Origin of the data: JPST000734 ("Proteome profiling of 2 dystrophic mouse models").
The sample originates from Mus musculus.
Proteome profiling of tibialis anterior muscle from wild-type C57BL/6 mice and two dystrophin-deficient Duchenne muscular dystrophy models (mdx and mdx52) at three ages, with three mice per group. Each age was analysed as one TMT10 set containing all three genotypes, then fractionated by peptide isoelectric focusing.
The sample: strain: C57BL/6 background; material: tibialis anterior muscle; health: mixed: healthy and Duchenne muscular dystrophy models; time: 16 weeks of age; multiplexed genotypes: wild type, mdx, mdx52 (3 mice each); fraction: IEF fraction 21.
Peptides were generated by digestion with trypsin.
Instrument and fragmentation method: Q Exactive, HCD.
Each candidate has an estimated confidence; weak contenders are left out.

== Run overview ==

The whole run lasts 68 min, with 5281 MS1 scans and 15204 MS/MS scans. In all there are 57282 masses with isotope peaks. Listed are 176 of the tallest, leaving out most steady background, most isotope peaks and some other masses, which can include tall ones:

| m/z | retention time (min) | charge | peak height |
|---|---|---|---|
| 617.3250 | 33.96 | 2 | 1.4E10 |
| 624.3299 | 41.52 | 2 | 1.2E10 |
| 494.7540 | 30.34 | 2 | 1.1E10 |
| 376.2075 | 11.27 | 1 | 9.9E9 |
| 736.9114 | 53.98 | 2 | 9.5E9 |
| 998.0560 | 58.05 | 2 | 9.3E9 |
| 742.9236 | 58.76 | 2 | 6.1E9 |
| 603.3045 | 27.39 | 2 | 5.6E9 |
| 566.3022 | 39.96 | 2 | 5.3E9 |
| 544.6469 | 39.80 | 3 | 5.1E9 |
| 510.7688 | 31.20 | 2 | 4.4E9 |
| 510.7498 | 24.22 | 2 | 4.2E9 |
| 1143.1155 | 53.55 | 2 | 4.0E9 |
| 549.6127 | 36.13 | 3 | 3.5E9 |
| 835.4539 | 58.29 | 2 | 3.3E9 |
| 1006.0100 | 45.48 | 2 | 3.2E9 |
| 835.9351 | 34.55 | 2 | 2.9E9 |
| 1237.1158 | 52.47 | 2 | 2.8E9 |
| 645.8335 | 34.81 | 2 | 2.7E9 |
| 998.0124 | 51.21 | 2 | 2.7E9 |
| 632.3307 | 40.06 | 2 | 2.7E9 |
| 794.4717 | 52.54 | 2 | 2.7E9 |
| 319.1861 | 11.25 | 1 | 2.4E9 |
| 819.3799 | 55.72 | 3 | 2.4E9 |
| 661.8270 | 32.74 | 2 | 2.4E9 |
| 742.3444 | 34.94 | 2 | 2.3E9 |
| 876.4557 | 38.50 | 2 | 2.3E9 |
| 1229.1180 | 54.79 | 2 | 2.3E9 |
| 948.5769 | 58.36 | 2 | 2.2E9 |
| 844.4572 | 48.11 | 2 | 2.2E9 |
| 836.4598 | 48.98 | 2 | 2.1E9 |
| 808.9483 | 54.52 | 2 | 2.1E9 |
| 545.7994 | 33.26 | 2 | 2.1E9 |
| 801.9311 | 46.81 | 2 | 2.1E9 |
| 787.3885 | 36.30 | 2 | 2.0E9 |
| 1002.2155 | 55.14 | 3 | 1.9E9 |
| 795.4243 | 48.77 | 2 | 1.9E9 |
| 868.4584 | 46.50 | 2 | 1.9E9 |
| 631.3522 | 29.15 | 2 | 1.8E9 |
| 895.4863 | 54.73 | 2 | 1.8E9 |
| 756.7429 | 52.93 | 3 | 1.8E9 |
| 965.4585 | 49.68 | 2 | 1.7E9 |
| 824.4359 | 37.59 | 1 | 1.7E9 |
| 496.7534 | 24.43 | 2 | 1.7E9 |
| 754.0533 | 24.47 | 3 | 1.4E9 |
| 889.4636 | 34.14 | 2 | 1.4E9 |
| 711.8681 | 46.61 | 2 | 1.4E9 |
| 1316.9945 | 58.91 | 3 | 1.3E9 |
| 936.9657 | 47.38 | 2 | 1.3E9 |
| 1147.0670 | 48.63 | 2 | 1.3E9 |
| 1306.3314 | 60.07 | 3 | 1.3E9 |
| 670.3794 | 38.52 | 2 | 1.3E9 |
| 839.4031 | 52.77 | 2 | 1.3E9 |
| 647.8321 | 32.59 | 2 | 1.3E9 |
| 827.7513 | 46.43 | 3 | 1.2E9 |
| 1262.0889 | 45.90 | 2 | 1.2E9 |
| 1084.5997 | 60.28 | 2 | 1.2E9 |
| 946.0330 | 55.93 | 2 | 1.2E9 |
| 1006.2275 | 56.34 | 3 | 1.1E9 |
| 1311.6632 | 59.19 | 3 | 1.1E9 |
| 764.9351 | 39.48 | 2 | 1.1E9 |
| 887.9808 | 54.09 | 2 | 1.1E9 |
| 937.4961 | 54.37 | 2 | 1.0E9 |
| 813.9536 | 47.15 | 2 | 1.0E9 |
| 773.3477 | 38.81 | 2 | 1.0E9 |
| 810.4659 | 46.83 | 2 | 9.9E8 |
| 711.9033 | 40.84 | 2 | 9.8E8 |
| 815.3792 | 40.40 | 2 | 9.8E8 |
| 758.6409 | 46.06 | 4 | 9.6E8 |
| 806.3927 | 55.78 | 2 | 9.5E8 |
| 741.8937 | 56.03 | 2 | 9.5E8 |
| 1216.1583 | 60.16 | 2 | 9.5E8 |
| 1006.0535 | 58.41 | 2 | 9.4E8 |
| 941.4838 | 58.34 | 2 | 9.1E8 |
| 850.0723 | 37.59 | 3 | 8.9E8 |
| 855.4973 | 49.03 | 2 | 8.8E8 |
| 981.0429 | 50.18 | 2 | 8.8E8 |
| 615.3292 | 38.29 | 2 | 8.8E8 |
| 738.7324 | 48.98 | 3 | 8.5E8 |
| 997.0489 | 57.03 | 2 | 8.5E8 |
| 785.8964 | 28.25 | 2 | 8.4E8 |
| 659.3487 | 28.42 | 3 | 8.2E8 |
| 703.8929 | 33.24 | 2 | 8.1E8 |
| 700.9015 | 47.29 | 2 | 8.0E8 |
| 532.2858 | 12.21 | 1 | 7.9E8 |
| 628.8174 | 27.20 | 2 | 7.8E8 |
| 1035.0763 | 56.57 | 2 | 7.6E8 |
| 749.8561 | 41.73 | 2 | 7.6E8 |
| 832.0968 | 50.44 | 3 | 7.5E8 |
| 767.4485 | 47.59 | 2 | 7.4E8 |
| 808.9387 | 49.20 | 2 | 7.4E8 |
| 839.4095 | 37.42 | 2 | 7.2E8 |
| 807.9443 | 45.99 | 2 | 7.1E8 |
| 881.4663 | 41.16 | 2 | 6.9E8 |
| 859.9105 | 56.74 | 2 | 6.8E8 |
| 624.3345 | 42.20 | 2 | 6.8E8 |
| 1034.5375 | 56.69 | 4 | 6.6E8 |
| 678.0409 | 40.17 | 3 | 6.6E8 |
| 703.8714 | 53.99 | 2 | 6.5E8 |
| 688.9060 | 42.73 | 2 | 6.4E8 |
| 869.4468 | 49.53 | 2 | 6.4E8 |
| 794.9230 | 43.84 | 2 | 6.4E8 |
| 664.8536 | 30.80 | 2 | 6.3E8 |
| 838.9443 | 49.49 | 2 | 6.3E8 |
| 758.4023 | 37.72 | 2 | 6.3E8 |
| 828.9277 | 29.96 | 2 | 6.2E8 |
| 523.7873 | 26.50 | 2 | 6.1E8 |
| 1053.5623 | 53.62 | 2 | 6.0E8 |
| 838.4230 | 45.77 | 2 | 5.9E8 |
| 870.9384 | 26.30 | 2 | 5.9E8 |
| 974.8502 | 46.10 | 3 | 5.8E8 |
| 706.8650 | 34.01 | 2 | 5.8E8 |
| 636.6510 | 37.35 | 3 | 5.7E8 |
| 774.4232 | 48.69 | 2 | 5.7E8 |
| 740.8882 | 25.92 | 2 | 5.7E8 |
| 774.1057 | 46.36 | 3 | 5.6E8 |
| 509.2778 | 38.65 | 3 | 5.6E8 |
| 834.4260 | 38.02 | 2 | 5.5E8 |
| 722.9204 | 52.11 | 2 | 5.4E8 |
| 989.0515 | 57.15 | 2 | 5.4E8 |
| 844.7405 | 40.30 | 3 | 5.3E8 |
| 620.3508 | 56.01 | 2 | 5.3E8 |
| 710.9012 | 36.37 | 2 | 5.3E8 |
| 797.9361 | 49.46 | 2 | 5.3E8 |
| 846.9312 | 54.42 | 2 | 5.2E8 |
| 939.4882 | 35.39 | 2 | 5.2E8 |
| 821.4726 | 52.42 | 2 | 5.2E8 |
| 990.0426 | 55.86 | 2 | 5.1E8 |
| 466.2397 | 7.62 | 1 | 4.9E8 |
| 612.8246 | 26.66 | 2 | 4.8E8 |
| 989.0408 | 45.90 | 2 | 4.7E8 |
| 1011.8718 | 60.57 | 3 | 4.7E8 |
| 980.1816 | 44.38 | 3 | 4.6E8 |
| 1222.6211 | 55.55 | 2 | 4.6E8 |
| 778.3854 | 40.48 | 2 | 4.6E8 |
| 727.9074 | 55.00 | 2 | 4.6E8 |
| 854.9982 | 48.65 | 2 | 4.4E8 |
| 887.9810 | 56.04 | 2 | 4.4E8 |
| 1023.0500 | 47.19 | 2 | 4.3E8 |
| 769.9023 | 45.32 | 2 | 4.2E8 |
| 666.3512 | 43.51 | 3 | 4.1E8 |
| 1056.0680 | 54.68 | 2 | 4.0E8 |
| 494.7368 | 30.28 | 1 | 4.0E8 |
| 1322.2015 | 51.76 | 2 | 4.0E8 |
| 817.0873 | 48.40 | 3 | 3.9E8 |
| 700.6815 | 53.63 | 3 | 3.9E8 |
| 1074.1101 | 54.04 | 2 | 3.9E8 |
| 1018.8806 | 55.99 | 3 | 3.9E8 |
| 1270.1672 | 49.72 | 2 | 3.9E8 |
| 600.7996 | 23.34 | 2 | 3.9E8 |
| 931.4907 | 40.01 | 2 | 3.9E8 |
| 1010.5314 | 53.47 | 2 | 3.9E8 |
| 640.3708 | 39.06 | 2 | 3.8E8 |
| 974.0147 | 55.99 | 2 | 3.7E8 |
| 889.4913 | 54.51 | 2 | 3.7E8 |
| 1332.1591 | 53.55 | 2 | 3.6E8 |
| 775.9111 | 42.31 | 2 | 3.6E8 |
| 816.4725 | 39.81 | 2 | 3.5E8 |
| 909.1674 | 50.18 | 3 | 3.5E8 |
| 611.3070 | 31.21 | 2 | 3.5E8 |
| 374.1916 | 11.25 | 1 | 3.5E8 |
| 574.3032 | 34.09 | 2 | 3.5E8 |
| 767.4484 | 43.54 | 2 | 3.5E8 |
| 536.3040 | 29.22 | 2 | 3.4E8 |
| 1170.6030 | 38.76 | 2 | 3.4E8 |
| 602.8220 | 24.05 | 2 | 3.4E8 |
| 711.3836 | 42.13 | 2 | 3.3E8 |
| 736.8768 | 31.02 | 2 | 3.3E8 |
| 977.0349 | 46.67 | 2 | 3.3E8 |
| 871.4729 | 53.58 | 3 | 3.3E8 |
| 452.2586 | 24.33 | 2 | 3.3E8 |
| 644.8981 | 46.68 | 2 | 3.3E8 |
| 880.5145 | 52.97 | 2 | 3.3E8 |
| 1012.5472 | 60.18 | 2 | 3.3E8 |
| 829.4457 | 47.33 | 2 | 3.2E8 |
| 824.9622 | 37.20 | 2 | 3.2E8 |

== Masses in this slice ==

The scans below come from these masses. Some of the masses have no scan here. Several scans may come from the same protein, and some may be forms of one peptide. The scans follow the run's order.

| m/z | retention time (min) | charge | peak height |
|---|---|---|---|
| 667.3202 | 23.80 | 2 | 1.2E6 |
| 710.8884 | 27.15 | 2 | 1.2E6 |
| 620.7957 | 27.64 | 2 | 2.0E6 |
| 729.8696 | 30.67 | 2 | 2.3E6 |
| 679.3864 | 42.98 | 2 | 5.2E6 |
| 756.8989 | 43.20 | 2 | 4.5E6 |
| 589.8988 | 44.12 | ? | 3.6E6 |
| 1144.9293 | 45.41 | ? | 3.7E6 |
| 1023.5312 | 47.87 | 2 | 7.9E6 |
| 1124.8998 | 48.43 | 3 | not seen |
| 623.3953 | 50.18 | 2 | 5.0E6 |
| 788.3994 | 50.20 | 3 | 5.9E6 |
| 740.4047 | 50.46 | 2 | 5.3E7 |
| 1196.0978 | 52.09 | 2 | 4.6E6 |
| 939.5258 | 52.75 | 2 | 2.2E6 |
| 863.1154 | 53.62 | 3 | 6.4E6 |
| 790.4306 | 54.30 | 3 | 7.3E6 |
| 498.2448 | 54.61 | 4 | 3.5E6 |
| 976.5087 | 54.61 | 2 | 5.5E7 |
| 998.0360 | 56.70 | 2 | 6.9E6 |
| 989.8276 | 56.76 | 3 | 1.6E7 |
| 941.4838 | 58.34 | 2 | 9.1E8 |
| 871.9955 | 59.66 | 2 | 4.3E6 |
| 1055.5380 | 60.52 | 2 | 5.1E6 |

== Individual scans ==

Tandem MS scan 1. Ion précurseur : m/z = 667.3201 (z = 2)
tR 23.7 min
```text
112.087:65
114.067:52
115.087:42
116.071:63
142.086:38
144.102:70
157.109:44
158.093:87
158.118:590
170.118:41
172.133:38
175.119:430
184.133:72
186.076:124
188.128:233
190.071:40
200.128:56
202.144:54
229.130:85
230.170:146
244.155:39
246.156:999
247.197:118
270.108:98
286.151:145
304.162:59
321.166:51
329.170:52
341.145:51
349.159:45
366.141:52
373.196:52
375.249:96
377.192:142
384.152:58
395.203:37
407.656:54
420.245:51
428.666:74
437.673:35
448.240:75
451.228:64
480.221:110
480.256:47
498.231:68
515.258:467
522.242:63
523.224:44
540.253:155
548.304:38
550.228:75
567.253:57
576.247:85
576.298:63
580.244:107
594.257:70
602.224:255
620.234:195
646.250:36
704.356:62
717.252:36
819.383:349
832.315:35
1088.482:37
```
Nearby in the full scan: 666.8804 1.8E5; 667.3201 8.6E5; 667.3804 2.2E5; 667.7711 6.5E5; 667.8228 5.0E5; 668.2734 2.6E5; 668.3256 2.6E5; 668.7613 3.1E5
Sequence: (tmt)-W(diox)QQDPGDAR
Est. probability: 0.90
Alternative assignments: nothing close
Protein: Alpha-protein kinase 3 (Alpk3, Q924C5)
Interpreted peaks: imm(R-NH3) 112.09 | y1-H2O 157.11 | y1-NH3 158.09 | y1 175.12 | y2-NH3 229.13 | whole tag 230.17 | y2 246.16 | internal DPG 270.11 | internal QDP 341.15 | a1 420.25 | b1 448.24 | y5-NH3 498.23 | y5 515.26 | a2 548.30 | b2 576.30 | b3 704.36 | b4 819.38 | b7 1088.48

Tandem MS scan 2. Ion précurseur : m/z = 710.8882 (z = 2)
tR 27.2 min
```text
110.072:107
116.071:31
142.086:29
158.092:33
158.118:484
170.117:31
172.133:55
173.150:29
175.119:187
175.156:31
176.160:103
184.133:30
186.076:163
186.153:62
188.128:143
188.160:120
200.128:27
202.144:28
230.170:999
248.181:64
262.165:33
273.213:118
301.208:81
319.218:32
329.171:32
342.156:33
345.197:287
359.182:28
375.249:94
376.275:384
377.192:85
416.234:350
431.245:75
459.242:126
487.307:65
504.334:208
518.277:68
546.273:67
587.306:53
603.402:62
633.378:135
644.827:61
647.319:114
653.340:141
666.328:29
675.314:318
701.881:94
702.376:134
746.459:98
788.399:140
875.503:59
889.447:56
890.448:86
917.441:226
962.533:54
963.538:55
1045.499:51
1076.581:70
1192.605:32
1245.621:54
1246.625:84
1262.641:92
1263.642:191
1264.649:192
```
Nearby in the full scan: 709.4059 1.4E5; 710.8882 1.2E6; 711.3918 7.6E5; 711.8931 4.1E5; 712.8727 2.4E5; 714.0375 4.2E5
Sequence: (tmt)-DNSELEQK(tmt)
Est. probability: 0.99
Alternative assignments: nothing close
Protein: DNA repair protein RAD50 (Rad50, P70388)
Interpreted peaks: whole tag 230.17 | b1 345.20 | y1 376.28 | a2 431.25 | b2 459.24 | y2-NH3 487.31 | y2 504.33 | a3 518.28 | b3 546.27 | y3 633.38 | a4 647.32 | b4 675.31 | precursor-H2O(2+) 701.88 | precursor-NH3(2+) 702.38 | y4 746.46 | b5 788.40 | y5 875.50 | a6 889.45 | b6 917.44 | y6 962.53 | y6 isotope 963.54 | b7 1045.50 | y7 1076.58

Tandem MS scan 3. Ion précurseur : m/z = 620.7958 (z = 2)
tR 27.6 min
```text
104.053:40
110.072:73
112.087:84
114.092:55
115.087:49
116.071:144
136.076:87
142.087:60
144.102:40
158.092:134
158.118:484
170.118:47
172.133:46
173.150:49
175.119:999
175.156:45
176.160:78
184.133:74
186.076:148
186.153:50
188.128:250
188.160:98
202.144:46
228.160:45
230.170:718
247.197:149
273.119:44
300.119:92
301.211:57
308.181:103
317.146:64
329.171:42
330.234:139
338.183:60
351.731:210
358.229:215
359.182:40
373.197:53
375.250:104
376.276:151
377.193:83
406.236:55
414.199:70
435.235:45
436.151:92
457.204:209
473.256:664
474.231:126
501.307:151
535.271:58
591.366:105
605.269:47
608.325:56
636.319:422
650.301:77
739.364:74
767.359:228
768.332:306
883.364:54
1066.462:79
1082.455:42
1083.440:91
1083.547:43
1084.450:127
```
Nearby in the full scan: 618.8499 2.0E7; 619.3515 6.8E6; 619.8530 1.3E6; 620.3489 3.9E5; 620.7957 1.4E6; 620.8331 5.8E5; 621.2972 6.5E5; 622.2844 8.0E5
Sequence: (tmt)-QDYMPSDR
Est. probability: 0.98
Alternative assignments: nothing close
Protein: Phytanoyl-CoA dioxygenase, peroxisomal (Phyh, O35386)
Interpreted peaks: imm(M) 104.05 | imm(R-NH3) 112.09 | imm(Y) 136.08 | y1-NH3 158.09 | y1 175.12 | whole tag 230.17 | y2-NH3 273.12 | internal PSD 300.12 | a1 330.23 | b1 358.23 | y4-NH3 457.20 | b2 473.26 | y4 474.23 | y5 605.27 | a3 608.33 | b3 636.32 | a4 739.36 | b4 767.36 | y6 768.33 | y7 883.36 | b7 1066.46

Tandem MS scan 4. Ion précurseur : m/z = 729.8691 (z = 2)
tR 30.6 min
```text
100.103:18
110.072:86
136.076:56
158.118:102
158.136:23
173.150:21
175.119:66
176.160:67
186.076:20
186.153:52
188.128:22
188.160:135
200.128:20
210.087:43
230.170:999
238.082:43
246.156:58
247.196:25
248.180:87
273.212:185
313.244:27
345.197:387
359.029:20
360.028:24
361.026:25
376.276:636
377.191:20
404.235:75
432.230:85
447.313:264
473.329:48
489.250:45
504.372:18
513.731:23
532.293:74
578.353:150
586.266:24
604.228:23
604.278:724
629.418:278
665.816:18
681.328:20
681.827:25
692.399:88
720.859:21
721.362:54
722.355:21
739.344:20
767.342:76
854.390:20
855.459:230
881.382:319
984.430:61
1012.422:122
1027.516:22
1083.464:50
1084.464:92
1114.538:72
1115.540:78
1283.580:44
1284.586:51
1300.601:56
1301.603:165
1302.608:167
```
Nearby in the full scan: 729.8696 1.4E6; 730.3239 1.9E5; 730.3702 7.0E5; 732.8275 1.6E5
Sequence: (tmt)-DSGDYNMAK(tmt)
Est. probability: 0.99
Alternative assignments: nothing close
Protein: cAMP-regulated phosphoprotein 19 (Arpp19, P56212) (or a close relative)
Interpreted peaks: imm(Y) 136.08 | whole tag 230.17 | b1 345.20 | y1 376.28 | a2 404.24 | b2 432.23 | y2 447.31 | b3 489.25 | y3 578.35 | b4-H2O 586.27 | b4 604.28 | y4 692.40 | precursor-H2O(2+) 720.86 | precursor-NH3(2+) 721.36 | a5 739.34 | b5 767.34 | y5 855.46 | b6 881.38 | a7 984.43 | b7 1012.42 | y7 1027.52 | b8 1083.46 | y8 1114.54 | y8 isotope 1115.54

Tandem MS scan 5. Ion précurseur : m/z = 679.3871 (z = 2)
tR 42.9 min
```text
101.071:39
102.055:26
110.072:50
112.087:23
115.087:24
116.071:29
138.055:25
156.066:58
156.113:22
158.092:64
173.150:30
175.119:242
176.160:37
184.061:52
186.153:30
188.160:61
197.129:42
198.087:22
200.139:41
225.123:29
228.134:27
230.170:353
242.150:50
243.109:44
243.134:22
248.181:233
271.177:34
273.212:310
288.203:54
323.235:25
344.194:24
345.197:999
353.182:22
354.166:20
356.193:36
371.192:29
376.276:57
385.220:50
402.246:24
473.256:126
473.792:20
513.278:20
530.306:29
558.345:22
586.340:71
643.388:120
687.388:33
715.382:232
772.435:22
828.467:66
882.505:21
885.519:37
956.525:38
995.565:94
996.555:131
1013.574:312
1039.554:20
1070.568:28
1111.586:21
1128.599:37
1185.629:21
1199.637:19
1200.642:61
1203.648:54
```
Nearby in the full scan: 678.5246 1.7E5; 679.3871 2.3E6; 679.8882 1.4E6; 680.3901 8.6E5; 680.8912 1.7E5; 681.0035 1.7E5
Sequence: (tmt)-N(deam)QLEIQNLR
Est. probability: 0.99
Alternative assignments: nothing close
Protein: Pyruvate dehydrogenase phosphatase regulatory subunit, mitochondrial (Pdpr, Q7TSQ8)
Interpreted peaks: imm(Q) 101.07 | imm(E) 102.06 | imm(R-NH3) 112.09 | y1-NH3 158.09 | y1 175.12 | internal NL-CO 200.14 | internal LE-H2O 225.12 | internal NL 228.13 | whole tag 230.17 | internal QL 242.15 | internal QN 243.11 | internal LE 243.13 | y2-NH3 271.18 | y2 288.20 | b1 345.20 | internal QLE-H2O 353.18 | internal IQN 356.19 | internal QLE 371.19 | y3-NH3 385.22 | y3 402.25 | b2 473.26 | y4-NH3 513.28 | y4 530.31 | a3 558.35 | b3 586.34 | y5 643.39 | a4 687.39 | b4 715.38 | y6 772.44 | b5 828.47 | y7 885.52 | b6 956.53 | y8-H2O 995.57 | y8-NH3 996.56 | y8 1013.57 | b7 1070.57

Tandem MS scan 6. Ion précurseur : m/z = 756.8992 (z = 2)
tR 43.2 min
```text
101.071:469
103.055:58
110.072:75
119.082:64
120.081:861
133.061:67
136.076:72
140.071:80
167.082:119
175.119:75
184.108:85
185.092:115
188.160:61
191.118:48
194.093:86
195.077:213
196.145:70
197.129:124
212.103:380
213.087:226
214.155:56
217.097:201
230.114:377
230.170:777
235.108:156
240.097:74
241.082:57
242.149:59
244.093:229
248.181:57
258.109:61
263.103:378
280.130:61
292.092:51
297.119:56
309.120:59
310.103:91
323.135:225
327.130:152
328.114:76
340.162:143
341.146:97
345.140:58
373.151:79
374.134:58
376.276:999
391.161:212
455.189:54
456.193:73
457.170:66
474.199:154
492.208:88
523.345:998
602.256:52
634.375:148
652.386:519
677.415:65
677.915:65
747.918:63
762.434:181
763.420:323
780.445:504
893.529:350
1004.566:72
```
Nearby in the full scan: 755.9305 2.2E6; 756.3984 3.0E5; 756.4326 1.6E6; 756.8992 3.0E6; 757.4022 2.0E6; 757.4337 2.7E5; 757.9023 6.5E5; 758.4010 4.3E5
Sequence: FDQTQIQEFK(tmt)
Est. probability: 0.99
Alternative assignments: nothing close
Protein: Myosin regulatory light chain 11 (Myl11, P97457)
Interpreted peaks: imm(Q) 101.07 | imm(F) 120.08 | internal QT-H2O 212.10 | internal QI-CO 214.16 | internal QT 230.11 | whole tag 230.17 | a2 235.11 | internal QE-H2O 240.10 | internal QI 242.15 | internal DQ 244.09 | internal QE 258.11 | b2 263.10 | internal DQT-H2O 327.13 | internal DQT 345.14 | b3-H2O 373.15 | b3-NH3 374.13 | y1 376.28 | b3 391.16 | b4-H2O 474.20 | b4 492.21 | y2 523.35 | b5-H2O 602.26 | y3-H2O 634.38 | y3 652.39 | y4-H2O 762.43 | y4-NH3 763.42 | y4 780.45 | y5 893.53 | y6-NH3 1004.57

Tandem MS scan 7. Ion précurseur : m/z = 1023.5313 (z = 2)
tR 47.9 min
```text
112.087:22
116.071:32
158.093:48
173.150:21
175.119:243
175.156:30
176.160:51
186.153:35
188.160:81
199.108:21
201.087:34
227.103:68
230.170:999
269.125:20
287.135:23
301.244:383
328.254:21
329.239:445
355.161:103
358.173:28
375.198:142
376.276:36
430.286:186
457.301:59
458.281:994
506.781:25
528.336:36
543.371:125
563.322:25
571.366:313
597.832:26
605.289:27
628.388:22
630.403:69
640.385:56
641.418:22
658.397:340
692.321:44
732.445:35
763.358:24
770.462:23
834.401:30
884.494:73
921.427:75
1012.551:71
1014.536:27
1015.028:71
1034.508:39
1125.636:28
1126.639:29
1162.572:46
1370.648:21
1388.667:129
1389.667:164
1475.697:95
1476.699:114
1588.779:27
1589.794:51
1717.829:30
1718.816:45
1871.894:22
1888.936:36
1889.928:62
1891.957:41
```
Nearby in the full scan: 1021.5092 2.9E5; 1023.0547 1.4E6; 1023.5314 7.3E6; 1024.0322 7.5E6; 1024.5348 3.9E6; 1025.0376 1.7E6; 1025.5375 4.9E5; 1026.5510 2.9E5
Sequence: (tmt)-VEISPEQLSAASTEAER
Est. probability: 0.99
Alternative assignments: nothing close
Protein: Lys-63-specific deubiquitinase BRCC36 (Brcc3, P46737)
Interpreted peaks: imm(R-NH3) 112.09 | y1-NH3 158.09 | y1 175.12 | internal PE-CO 199.11 | internal EA 201.09 | internal PE 227.10 | whole tag 230.17 | y2-NH3 287.14 | a1 301.24 | b1 329.24 | internal PEQ 355.16 | y3-NH3 358.17 | y3 375.20 | a2 430.29 | b2 458.28 | a3 543.37 | b3 571.37 | y5 605.29 | a4 630.40 | b4-H2O 640.39 | b4 658.40 | y6 692.32 | y7 763.36 | y8 834.40 | b6 884.49 | y9 921.43 | b7 1012.55 | precursor-NH3(2+) 1015.03 | y10 1034.51 | b8 1125.64 | b8 isotope 1126.64 | y11 1162.57 | y13-H2O 1370.65 | y13 1388.67 | y13 isotope 1389.67 | y14 1475.70 | y14 isotope 1476.70 | y15 1588.78 | y15 isotope 1589.79 | y16 1717.83

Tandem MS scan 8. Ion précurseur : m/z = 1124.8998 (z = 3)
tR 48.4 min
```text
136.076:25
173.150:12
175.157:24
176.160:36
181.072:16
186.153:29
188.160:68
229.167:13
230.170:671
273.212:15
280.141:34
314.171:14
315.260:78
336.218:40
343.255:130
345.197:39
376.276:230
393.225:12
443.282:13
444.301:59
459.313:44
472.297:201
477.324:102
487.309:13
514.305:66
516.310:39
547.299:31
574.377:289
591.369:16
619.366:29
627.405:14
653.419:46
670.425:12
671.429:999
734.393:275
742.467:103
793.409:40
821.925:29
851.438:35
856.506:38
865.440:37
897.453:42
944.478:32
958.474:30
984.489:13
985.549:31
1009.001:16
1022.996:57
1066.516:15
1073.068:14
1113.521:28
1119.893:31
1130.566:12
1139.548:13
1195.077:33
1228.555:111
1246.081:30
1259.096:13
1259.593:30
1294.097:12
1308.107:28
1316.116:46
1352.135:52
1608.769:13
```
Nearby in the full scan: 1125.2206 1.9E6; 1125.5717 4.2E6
Sequence: (tmt)-LEFDYSEDK(tmt)GSWESQQENAPPTK(tmt)
Est. probability: 0.99
Alternative assignments: nothing close
Protein: Transforming, acidic coiled-coil containing protein 2 (Tacc2, E9Q8T1)
Interpreted peaks: imm(Y) 136.08 | whole tag 230.17 | a1 315.26 | y4(2+) 336.22 | b1 343.26 | y1 376.28 | a2 444.30 | y2-H2O 459.31 | b2 472.30 | y2 477.32 | y3 574.38 | a3 591.37 | b3 619.37 | y4-H2O 653.42 | y4 671.43 | b4 734.39 | y5 742.47 | b9(2+) 793.41 | b10(2+) 821.93 | y6 856.51 | b11(2+) 865.44 | b5 897.45 | b12(2+) 958.47 | b6 984.49 | y7 985.55 | b13(2+) 1023.00 | b14(2+) 1066.52 | y15(2+) 1073.07 | b7 1113.52 | b8 1228.56 | b17(2+) 1259.10 | b17(2+) isotope 1259.59 | b18(2+) 1316.12

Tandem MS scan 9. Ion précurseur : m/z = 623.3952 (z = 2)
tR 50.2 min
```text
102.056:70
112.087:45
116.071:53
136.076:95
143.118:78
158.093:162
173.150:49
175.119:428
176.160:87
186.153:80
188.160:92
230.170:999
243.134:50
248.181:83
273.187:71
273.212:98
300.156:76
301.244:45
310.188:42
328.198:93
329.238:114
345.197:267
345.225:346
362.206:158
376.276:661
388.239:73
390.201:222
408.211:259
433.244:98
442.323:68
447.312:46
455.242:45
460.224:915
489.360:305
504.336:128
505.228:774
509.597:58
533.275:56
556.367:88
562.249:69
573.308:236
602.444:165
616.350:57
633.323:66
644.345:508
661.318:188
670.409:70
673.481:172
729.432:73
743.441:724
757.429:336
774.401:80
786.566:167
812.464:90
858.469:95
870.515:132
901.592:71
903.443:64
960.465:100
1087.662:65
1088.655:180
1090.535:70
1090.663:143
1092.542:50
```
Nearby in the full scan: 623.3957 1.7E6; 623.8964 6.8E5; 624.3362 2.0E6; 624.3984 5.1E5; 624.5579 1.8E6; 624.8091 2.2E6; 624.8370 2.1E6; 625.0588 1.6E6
Sequence: (tmt)-DDIALLK(tmt)
Est. probability: 0.70
Alternative assignments: (tmt)-DDLALLK(tmt) 0.25
Protein: Complement C2 (Gm20547, B8JJN0) (or a close relative)
Interpreted peaks for the leading candidate: whole tag 230.17 | internal DIA 300.16 | b1 345.20 | y1 376.28 | b2 460.22 | y2 489.36 | b3 573.31 | y3 602.44 | a4 616.35 | b4 644.35 | y4 673.48 | a5 729.43 | b5 757.43 | y5 786.57 | b6 870.52 | y6 901.59

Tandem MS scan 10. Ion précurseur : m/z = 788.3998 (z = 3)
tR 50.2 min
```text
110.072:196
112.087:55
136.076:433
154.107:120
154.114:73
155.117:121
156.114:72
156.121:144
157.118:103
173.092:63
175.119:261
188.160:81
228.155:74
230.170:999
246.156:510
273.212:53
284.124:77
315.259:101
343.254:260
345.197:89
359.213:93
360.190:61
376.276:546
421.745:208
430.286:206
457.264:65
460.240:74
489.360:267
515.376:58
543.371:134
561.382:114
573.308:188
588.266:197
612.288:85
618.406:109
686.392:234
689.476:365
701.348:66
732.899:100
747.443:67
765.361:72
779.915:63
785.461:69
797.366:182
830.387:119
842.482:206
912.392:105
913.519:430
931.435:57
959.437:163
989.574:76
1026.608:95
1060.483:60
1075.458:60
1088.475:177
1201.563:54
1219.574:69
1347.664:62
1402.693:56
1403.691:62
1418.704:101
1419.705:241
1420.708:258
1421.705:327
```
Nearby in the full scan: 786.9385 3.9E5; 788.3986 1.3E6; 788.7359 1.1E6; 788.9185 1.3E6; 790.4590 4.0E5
Sequence: (tmt)-DK(succ)LVGAIVYYDGQHNDAR
Est. probability: 0.90
Alternative assignments: nothing close
Protein: Glycerol-3-phosphate dehydrogenase, mitochondrial (Gpd2, Q64521)
Interpreted peaks: imm(H) 110.07 | imm(R-NH3) 112.09 | imm(Y) 136.08 | y1 175.12 | whole tag 230.17 | y2 246.16 | b1 345.20 | b5(2+) 421.75 | b6(2+) 457.26 | b2 573.31 | y5 612.29 | b3 686.39 | b4 785.46 | y7 797.37 | b5 842.48 | y8 912.39 | b6 913.52 | b7 1026.61 | y9 1075.46

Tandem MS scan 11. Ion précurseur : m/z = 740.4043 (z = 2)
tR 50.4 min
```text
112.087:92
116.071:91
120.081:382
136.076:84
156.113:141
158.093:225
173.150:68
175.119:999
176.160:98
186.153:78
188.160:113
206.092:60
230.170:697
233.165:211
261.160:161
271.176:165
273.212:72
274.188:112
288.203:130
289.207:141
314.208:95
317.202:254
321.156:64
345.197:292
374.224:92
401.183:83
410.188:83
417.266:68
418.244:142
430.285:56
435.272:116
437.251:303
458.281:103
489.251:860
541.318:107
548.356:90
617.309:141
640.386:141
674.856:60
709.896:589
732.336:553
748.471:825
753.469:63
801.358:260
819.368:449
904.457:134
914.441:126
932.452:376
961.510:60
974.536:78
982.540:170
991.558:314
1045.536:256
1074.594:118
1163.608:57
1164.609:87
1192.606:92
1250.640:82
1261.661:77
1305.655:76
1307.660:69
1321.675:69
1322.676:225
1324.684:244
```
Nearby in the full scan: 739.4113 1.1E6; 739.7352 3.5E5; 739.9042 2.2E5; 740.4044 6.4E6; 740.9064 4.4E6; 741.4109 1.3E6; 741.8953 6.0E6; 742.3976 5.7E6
Sequence: (tmt)-SGDQDSILFIR
Est. probability: 0.99
Alternative assignments: nothing close
Protein: Myosin-binding protein H (Mybph, P70402)
Interpreted peaks: imm(R-NH3) 112.09 | imm(F) 120.08 | y1-NH3 158.09 | y1 175.12 | whole tag 230.17 | internal LF-CO 233.17 | internal LF 261.16 | y2-NH3 271.18 | y2 288.20 | a1 289.21 | internal SIL 314.21 | b1 317.20 | b2 374.22 | y3-NH3 418.24 | y3 435.27 | b3 489.25 | y4 548.36 | b4 617.31 | b5 732.34 | y6 748.47 | b6-H2O 801.36 | b6 819.37 | a7 904.46 | b7-H2O 914.44 | b7 932.45 | y8-NH3 974.54 | y8 991.56 | b8 1045.54 | y10 1163.61 | a9 1164.61 | b9 1192.61

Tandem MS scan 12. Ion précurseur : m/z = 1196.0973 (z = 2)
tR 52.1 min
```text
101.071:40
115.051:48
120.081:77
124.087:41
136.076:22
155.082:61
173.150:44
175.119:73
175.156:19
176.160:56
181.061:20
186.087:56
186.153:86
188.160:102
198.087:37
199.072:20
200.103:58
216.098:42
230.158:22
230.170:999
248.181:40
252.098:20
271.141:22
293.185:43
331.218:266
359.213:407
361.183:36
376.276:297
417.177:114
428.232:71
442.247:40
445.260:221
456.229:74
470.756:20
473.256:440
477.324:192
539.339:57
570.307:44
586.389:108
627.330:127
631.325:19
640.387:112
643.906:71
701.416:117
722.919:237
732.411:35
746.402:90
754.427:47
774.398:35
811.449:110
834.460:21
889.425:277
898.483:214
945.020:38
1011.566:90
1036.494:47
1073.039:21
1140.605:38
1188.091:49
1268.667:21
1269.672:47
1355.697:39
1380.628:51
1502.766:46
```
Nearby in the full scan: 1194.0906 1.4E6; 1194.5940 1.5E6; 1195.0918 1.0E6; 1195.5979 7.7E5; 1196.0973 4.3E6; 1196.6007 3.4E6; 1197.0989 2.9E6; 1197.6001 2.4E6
Sequence: (tmt)-ENPGFDFSGAEISGNYTK(tmt)
Est. probability: 0.99
Alternative assignments: nothing close
Protein: NudC domain-containing protein 2 (Nudcd2, Q9CQ48)
Interpreted peaks: imm(F) 120.08 | imm(Y) 136.08 | internal PG 155.08 | internal SGA-H2O 198.09 | internal SGA 216.10 | whole tag 230.17 | a1 331.22 | b1 359.21 | y1 376.28 | internal PGFD 417.18 | a2 445.26 | b2-NH3 456.23 | b2 473.26 | y2 477.32 | b3 570.31 | b4 627.33 | y3 640.39 | a5 746.40 | y4 754.43 | b5 774.40 | y5 811.45 | b6 889.43 | y6 898.48 | y7 1011.57 | b7 1036.49 | y8 1140.61 | y10 1268.67 | y11 1355.70 | b11 1380.63 | y12 1502.77

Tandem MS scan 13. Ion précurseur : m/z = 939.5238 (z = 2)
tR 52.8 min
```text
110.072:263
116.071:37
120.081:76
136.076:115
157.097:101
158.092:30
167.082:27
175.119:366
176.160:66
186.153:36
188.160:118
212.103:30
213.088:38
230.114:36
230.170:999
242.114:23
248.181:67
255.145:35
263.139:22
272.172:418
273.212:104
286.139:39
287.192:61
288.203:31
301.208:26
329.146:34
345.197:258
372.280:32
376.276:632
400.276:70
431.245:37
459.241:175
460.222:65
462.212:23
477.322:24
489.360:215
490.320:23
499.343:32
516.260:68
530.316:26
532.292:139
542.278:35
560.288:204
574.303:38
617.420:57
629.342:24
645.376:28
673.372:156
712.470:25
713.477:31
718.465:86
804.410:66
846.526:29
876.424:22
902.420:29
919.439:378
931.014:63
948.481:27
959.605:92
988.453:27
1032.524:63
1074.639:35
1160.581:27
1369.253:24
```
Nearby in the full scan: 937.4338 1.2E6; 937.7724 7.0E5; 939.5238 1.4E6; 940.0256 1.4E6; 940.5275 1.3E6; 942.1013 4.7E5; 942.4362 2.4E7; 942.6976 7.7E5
Sequence: (tmt)-DNTIMDLQTQLK(tmt)
Est. probability: 0.99
Alternative assignments: nothing close
Protein: ELKS/Rab6-interacting/CAST family member 1 (Erc1, Q99MI1)
Interpreted peaks: internal QT-H2O 212.10 | internal QT 230.11 | whole tag 230.17 | b1 345.20 | y1 376.28 | a2 431.25 | b2 459.24 | internal NTIM 460.22 | y2 489.36 | a3 532.29 | b3-H2O 542.28 | b3 560.29 | y3 617.42 | a4 645.38 | b4 673.37 | y4 718.47 | b5 804.41 | y5 846.53 | b6-NH3 902.42 | b6 919.44 | precursor-NH3(2+) 931.01 | y6 959.61 | b7 1032.52 | y7 1074.64 | b8 1160.58

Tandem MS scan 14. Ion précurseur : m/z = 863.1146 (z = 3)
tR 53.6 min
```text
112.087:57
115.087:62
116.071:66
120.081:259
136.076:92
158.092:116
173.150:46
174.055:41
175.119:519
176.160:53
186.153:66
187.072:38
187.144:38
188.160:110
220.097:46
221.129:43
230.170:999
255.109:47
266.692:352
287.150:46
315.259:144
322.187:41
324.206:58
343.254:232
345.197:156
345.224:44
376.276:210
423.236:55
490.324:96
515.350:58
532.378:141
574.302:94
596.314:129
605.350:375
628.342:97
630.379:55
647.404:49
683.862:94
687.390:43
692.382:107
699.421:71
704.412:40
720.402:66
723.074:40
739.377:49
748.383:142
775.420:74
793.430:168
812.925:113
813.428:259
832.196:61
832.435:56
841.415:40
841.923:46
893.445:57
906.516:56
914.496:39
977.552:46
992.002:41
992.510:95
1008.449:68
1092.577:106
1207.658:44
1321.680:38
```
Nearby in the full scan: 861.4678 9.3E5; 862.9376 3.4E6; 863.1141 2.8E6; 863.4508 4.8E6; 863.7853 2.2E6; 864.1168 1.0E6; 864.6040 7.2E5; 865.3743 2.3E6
Sequence: (tmt)-LFDSTIADEGTW(diox)TLEDRK(tmt)
Est. probability: 0.80
Alternative assignments: anything else 0.20
Protein: NudC domain-containing protein 2 (Nudcd2, Q9CQ48), if the peptide is right
Interpreted peaks: imm(R-NH3) 112.09 | imm(F) 120.08 | internal AD 187.07 | whole tag 230.17 | y2(2+) 266.69 | a1 315.26 | y3(2+) 324.21 | b1 343.25 | y1 376.28 | b2 490.32 | y2-NH3 515.35 | y2 532.38 | y7-NH3(2+) 596.31 | b3 605.35 | y3-NH3 630.38 | y3 647.40 | y9(2+) 683.86 | b4 692.38 | y10-H2O(2+) 739.38 | y10(2+) 748.38 | b5-H2O 775.42 | b5 793.43 | y12(2+) 841.42 | y12(2+) isotope 841.92 | b6 906.52 | b7 977.55 | y15(2+) 992.00 | y15(2+) isotope 992.51 | b8 1092.58

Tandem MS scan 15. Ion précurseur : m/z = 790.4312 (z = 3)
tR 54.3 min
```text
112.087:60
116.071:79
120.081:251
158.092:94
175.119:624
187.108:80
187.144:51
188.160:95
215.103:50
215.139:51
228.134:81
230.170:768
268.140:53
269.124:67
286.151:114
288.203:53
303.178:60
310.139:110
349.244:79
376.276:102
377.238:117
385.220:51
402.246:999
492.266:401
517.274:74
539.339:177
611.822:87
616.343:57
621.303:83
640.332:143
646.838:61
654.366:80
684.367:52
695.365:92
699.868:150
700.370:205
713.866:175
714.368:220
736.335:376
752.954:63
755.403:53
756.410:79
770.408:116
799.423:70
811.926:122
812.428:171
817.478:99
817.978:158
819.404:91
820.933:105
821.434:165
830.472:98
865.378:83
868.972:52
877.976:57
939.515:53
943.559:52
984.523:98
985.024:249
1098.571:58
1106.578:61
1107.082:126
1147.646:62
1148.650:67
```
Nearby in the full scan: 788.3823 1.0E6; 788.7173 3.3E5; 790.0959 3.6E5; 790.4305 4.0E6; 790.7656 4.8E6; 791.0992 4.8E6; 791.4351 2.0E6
Sequence: (tmt)-FDEDEK(tmt)GFITIVDVQR
Est. probability: 0.99
Alternative assignments: nothing close
Protein: Glycerol-3-phosphate dehydrogenase, mitochondrial (Gpd2, Q64521)
Interpreted peaks: imm(R-NH3) 112.09 | imm(F) 120.08 | y1-NH3 158.09 | y1 175.12 | internal VD-CO 187.11 | internal IT-CO 187.14 | internal VD 215.10 | internal IT 215.14 | internal VQ 228.13 | whole tag 230.17 | y2-NH3 286.15 | y2 303.18 | a1 349.24 | b1 377.24 | y3-NH3 385.22 | y3 402.25 | b2 492.27 | y4 517.27 | b6(2+) 611.82 | y5 616.34 | b3 621.30 | b7(2+) 640.33 | b8(2+) 713.87 | b8(2+) isotope 714.37 | b4 736.34 | y11(2+) 752.95 | b9(2+) 770.41 | b10-H2O(2+) 811.93 | b10-H2O(2+) isotope 812.43 | y12(2+) 817.48 | y12(2+) isotope 817.98 | b10(2+) 820.93 | b10(2+) isotope 821.43 | y7 830.47 | b5 865.38 | y14(2+) 939.52 | y8 943.56 | b13(2+) 984.52 | y10 1147.65 | y10 isotope 1148.65

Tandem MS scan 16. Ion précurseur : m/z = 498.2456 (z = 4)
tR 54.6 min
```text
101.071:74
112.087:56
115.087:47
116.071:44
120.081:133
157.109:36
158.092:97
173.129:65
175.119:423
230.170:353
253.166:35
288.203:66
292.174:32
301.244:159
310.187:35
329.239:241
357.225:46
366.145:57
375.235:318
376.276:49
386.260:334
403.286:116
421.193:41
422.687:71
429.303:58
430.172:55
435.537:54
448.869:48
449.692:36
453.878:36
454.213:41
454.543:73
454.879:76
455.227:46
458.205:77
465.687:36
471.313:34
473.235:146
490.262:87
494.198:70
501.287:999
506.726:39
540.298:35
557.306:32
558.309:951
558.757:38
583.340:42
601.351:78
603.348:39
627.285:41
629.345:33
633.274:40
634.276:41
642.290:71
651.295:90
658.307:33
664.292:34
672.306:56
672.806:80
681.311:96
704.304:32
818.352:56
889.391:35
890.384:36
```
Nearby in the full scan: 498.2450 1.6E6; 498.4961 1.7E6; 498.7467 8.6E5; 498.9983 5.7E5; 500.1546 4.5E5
Sequence: no peptide assigned

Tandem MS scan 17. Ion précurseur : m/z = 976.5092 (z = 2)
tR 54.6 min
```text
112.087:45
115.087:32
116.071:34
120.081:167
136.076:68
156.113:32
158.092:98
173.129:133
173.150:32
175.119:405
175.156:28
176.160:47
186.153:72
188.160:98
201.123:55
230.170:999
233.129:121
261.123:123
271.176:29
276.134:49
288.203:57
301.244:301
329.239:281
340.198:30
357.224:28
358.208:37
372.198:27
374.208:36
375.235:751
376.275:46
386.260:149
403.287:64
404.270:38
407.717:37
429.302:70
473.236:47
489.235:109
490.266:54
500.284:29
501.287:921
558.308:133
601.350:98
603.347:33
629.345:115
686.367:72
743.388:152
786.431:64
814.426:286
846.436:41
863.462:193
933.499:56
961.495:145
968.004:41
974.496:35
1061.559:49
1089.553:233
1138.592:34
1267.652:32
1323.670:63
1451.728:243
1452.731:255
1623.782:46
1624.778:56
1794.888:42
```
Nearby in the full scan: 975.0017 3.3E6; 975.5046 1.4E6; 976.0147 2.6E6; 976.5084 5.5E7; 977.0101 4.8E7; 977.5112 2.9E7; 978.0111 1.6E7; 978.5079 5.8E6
Sequence: (tmt)-VGDGAGGAFQPYLDSLR
Est. probability: 0.99
Alternative assignments: nothing close
Protein: Signal recognition particle receptor subunit beta (Srprb, P47758)
Interpreted peaks: imm(R-NH3) 112.09 | imm(F) 120.08 | imm(Y) 136.08 | y1-NH3 158.09 | internal SL-CO 173.13 | y1 175.12 | internal SL 201.12 | whole tag 230.17 | internal PY-CO 233.13 | internal PY 261.12 | y2-NH3 271.18 | internal FQ 276.13 | y2 288.20 | a1 301.24 | b1 329.24 | y3-H2O 357.22 | y3-NH3 358.21 | internal PYL 374.21 | y3 375.24 | b2 386.26 | y4-NH3 473.24 | internal PYLD 489.24 | y4 490.27 | b3 501.29 | b4 558.31 | a5 601.35 | y5 603.35 | b5 629.35 | b6 686.37 | b7 743.39 | a8 786.43 | b8 814.43 | y7-NH3 846.44 | y7 863.46 | a9 933.50 | b9 961.50 | precursor-NH3(2+) 968.00 | y8-NH3 974.50 | a10 1061.56 | b10 1089.55 | y9 1138.59 | y12 1323.67 | y14 1451.73 | y14 isotope 1452.73 | y16 1623.78 | y16 isotope 1624.78

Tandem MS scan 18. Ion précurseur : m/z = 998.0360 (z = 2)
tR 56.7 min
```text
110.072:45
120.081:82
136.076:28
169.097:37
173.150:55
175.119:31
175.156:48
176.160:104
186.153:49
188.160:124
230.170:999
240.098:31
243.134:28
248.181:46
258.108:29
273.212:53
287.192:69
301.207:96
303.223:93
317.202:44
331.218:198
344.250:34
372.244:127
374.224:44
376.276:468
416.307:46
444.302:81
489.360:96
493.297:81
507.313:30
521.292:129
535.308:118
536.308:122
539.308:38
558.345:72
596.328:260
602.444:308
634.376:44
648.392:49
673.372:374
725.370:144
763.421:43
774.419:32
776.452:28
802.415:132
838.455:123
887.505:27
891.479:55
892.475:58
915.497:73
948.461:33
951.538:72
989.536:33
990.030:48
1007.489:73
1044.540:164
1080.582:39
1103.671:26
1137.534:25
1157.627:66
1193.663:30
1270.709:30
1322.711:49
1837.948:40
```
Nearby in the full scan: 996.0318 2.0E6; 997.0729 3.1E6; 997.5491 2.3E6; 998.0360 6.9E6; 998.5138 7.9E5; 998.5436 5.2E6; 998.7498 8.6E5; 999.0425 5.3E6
Sequence: (tmt)-TLNDELEIIEGM(diox)K(tmt)
Est. probability: 0.90
Alternative assignments: nothing close
Protein: 60 kDa heat shock protein, mitochondrial (Hspd1, P63038)
Interpreted peaks: whole tag 230.17 | internal EL 243.13 | a1 303.22 | b1 331.22 | y1 376.28 | a2 416.31 | b2 444.30 | y2-H2O 521.29 | y2 539.31 | b3 558.35 | y3 596.33 | b4 673.37 | y4 725.37 | a5 774.42 | b5 802.42 | y5 838.46 | a6 887.51 | b6 915.50 | y6 951.54 | b7 1044.54 | y7 1080.58 | b8 1157.63 | y8 1193.66 | b9 1270.71 | y9 1322.71

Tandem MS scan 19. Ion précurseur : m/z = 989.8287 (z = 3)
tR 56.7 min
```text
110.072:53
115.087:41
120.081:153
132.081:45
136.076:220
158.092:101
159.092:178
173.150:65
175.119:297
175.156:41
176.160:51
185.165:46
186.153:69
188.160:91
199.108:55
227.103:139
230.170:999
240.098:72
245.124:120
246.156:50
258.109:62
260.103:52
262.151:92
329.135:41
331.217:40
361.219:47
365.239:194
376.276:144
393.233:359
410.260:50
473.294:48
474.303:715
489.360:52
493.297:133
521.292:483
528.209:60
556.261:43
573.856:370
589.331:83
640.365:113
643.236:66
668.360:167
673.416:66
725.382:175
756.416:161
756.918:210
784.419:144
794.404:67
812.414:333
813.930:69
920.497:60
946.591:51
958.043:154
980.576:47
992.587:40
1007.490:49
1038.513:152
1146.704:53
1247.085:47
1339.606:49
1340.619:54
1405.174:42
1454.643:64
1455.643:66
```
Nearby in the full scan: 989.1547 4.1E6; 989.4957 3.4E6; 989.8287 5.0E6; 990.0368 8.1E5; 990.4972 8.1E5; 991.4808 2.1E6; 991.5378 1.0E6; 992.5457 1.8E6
Sequence: (tmt)-YQFGSPEWDDYSDTVK(tmt)DLVSR picked at isotope +2
Est. probability: 0.99
Alternative assignments: nothing close
Protein: Phosphorylase b kinase gamma catalytic chain, skeletal muscle/heart isoform (Phkg1, P07934)
Interpreted peaks: imm(F) 120.08 | imm(Y) 136.08 | y1-NH3 158.09 | imm(W) 159.09 | y1 175.12 | internal PE-CO 199.11 | internal PE 227.10 | whole tag 230.17 | y2-NH3 245.12 | y2 262.15 | y3 361.22 | a1 365.24 | b1 393.23 | internal K(tmt)D 473.29 | y4 474.30 | a2 493.30 | b2 521.29 | internal PEWD 528.21 | y8(2+) 573.86 | y5 589.33 | a3 640.37 | internal PEWDD 643.24 | b3 668.36 | b4 725.38 | y11(2+) 756.42 | y11(2+) isotope 756.92 | a5 784.42 | b5-H2O 794.40 | b5 812.41 | y12(2+) 813.93 | y6 946.59 | b7 1038.51 | y8 1146.70 | b9 1339.61 | b9 isotope 1340.62 | b10 1454.64 | b10 isotope 1455.64

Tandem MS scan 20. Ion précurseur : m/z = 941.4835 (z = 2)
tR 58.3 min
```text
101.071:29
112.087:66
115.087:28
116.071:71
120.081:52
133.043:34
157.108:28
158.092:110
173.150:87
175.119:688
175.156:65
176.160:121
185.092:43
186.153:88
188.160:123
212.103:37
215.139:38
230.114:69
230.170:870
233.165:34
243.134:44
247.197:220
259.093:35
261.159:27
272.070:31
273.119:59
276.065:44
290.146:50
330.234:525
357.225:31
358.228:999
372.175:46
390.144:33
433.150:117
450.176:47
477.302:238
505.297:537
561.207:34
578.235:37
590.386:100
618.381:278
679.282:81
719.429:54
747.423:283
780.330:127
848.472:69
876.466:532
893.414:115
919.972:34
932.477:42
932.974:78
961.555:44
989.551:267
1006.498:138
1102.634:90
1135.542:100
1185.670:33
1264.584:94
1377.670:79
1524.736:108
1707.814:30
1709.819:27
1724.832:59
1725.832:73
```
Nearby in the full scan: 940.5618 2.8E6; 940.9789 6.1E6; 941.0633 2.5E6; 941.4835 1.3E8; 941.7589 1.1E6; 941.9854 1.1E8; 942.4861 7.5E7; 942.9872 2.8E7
Sequence: (tmt)-QFLEELLTTQC(cam)DR
Est. probability: 0.99
Alternative assignments: nothing close
Protein: Myosin regulatory light chain 11 (Myl11, P97457)
Interpreted peaks: imm(Q) 101.07 | imm(R-NH3) 112.09 | imm(F) 120.08 | imm(C(cam)) 133.04 | y1-H2O 157.11 | y1-NH3 158.09 | y1 175.12 | internal TQ-H2O 212.10 | internal LT 215.14 | internal TQ 230.11 | whole tag 230.17 | internal FL-CO 233.17 | internal LE 243.13 | internal EE 259.09 | internal FL 261.16 | y2-NH3 273.12 | internal C(cam)D 276.07 | y2 290.15 | a1 330.23 | b1 358.23 | internal LEE 372.18 | internal TQC(cam) 390.14 | y3-NH3 433.15 | y3 450.18 | a2 477.30 | b2 505.30 | y4-NH3 561.21 | y4 578.24 | a3 590.39 | b3 618.38 | y5 679.28 | a4 719.43 | b4 747.42 | y6 780.33 | a5 848.47 | b5 876.47 | y7 893.41 | precursor-H2O(2+) 932.48 | precursor-NH3(2+) 932.97 | a6 961.56 | b6 989.55 | y8 1006.50 | b7 1102.63 | y9 1135.54 | b8-H2O 1185.67 | y10 1264.58 | y11 1377.67 | y12 1524.74

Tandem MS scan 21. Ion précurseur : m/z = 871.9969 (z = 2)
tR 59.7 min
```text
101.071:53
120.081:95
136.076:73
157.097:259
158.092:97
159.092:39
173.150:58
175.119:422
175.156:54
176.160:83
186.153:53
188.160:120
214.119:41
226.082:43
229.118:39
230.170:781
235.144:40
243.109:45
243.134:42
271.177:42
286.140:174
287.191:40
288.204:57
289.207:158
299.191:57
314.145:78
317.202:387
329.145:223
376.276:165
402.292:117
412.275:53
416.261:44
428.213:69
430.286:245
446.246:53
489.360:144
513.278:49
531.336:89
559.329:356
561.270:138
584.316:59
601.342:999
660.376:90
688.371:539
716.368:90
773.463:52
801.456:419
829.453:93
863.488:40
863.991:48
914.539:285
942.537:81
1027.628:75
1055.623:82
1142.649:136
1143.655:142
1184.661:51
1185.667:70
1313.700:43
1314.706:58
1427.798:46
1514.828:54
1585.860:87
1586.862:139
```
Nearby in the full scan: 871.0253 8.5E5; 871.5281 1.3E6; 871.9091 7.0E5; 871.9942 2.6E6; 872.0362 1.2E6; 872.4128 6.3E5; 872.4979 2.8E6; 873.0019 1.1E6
Sequence: (tmt)-SLEELLLDANQLR
Est. probability: 0.99
Alternative assignments: nothing close
Protein: Protein scribble homolog (Scrib, Q80U72) (or a close relative)
Interpreted peaks: imm(Q) 101.07 | y1-NH3 158.09 | y1 175.12 | internal LD 229.12 | whole tag 230.17 | internal NQ 243.11 | internal LE 243.13 | y2-NH3 271.18 | y2 288.20 | a1 289.21 | internal ANQ 314.15 | b1 317.20 | a2 402.29 | b2-H2O 412.28 | y3 416.26 | b2 430.29 | y4-NH3 513.28 | a3 531.34 | b3 559.33 | y5-NH3 584.32 | y5 601.34 | a4 660.38 | b4 688.37 | y6 716.37 | a5 773.46 | b5 801.46 | y7 829.45 | precursor-NH3(2+) 863.49 | precursor-NH3(2+) isotope 863.99 | b6 914.54 | y8 942.54 | b7 1027.63 | y9 1055.62 | b8 1142.65 | b8 isotope 1143.66 | y10 1184.66 | y10 isotope 1185.67 | y11 1313.70 | y11 isotope 1314.71

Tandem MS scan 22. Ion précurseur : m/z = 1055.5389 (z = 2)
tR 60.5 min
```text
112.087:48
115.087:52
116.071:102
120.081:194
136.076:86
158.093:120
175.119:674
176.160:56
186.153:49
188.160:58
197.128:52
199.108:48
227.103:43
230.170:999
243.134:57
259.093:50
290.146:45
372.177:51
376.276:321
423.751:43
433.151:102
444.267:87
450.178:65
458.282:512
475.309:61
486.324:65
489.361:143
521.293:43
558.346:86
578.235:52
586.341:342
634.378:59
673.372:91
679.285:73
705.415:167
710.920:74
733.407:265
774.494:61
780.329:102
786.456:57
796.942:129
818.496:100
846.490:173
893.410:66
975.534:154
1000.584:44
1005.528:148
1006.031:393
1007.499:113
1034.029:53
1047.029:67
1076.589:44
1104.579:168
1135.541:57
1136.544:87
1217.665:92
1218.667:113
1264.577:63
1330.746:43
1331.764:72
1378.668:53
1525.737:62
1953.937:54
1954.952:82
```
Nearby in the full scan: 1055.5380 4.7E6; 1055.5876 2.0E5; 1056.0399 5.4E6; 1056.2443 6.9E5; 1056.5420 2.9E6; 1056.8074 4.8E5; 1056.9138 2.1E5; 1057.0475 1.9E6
Compared with scan 20, this peptide measures about 228.11 Da heavier. Recurring here: scan 20's y2, y3, y4, y5, y6, y7, y9 and y10. Moved by the same mass: that scan's b1 to 586.34 (b2 here), b2 to 733.41 (b3 here), b3 to 846.49 (b4 here), b4 to 975.53 (b5 here), b5 to 1104.58 (b6 here).
Sequence: (tmt)-K(succ)QFLEELLTTQC(cam)DR
Est. probability: 0.90
Alternative assignments: nothing close
Protein: Myosin regulatory light chain 11 (Myl11, P97457)
Interpreted peaks: imm(R-NH3) 112.09 | imm(F) 120.08 | y1-NH3 158.09 | y1 175.12 | whole tag 230.17 | internal LE 243.13 | internal EE 259.09 | y2 290.15 | internal LEE 372.18 | y3-NH3 433.15 | y3 450.18 | b1 458.28 | a2 558.35 | y4 578.24 | b2 586.34 | y5 679.29 | a3 705.42 | b3 733.41 | y6 780.33 | a4 818.50 | b4 846.49 | y7 893.41 | b5 975.53 | precursor-NH3(2+) 1047.03 | a6 1076.59 | b6 1104.58 | y9 1135.54 | b7 1217.67 | b7 isotope 1218.67 | y10 1264.58 | b8 1330.75

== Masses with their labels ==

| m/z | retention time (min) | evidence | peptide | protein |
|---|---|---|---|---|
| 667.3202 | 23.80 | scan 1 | (tmt)-W(diox)QQDPGDAR | Alpk3 |
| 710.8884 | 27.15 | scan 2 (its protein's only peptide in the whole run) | (tmt)-DNSELEQK(tmt) | Rad50 (rests on one peptide) |
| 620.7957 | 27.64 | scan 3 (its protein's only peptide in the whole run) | (tmt)-QDYMPSDR | Phyh (rests on one peptide) |
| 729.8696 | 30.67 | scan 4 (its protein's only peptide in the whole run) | (tmt)-DSGDYNMAK(tmt) | Arpp19 (or a close relative) (rests on one peptide) |
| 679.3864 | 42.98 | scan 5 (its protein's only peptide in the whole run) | (tmt)-N(deam)QLEIQNLR | Pdpr (rests on one peptide) |
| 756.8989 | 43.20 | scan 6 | FDQTQIQEFK(tmt) | Myl11 |
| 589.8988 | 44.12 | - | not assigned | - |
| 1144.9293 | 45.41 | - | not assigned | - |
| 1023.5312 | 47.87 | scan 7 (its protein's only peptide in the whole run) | (tmt)-VEISPEQLSAASTEAER | Brcc3 (rests on one peptide) |
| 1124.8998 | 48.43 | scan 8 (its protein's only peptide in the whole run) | (tmt)-LEFDYSEDK(tmt)GSWESQQENAPPTK(tmt) | Tacc2 (rests on one peptide) |
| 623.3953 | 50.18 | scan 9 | (tmt)-DDIALLK(tmt) (I or L uncertain) | Complement C2 (B8JJN0) (or a close relative) |
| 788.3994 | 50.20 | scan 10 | (tmt)-DK(succ)LVGAIVYYDGQHNDAR | Gpd2 |
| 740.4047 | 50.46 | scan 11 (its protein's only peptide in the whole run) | (tmt)-SGDQDSILFIR | Mybph (rests on one peptide) |
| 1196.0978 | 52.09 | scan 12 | (tmt)-ENPGFDFSGAEISGNYTK(tmt) | Nudcd2 |
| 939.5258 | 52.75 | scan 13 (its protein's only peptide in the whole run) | (tmt)-DNTIMDLQTQLK(tmt) | Erc1 (rests on one peptide) |
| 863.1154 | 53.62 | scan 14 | (tmt)-LFDSTIADEGTW(diox)TLEDRK(tmt) (uncertain) | Nudcd2, if the peptide is right |
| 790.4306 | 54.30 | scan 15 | (tmt)-FDEDEK(tmt)GFITIVDVQR | Gpd2 |
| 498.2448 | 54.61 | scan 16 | not assigned | - |
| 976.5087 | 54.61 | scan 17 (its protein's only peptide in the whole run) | (tmt)-VGDGAGGAFQPYLDSLR | Srprb (rests on one peptide) |
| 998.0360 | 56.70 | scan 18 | (tmt)-TLNDELEIIEGM(diox)K(tmt) | Hspd1 |
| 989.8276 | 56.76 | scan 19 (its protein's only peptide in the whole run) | (tmt)-YQFGSPEWDDYSDTVK(tmt)DLVSR picked at isotope +2 | Phkg1 (rests on one peptide) |
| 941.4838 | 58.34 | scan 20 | (tmt)-QFLEELLTTQC(cam)DR | Myl11 |
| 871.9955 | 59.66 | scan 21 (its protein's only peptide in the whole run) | (tmt)-SLEELLLDANQLR | Scrib (or a close relative) (rests on one peptide) |
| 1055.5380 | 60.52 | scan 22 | (tmt)-K(succ)QFLEELLTTQC(cam)DR | Myl11 |

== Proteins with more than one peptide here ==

- Scans 6, 20 and 22: 3 peptides of Myosin regulatory light chain 11 (Myl11, P97457). These scans cover residues 22-31 and 117-130 of its 169 residues.
- Scans 10 and 15: 2 peptides of Glycerol-3-phosphate dehydrogenase, mitochondrial (Gpd2, Q64521). These scans cover residues 210-227 and 635-650 of its 727 residues.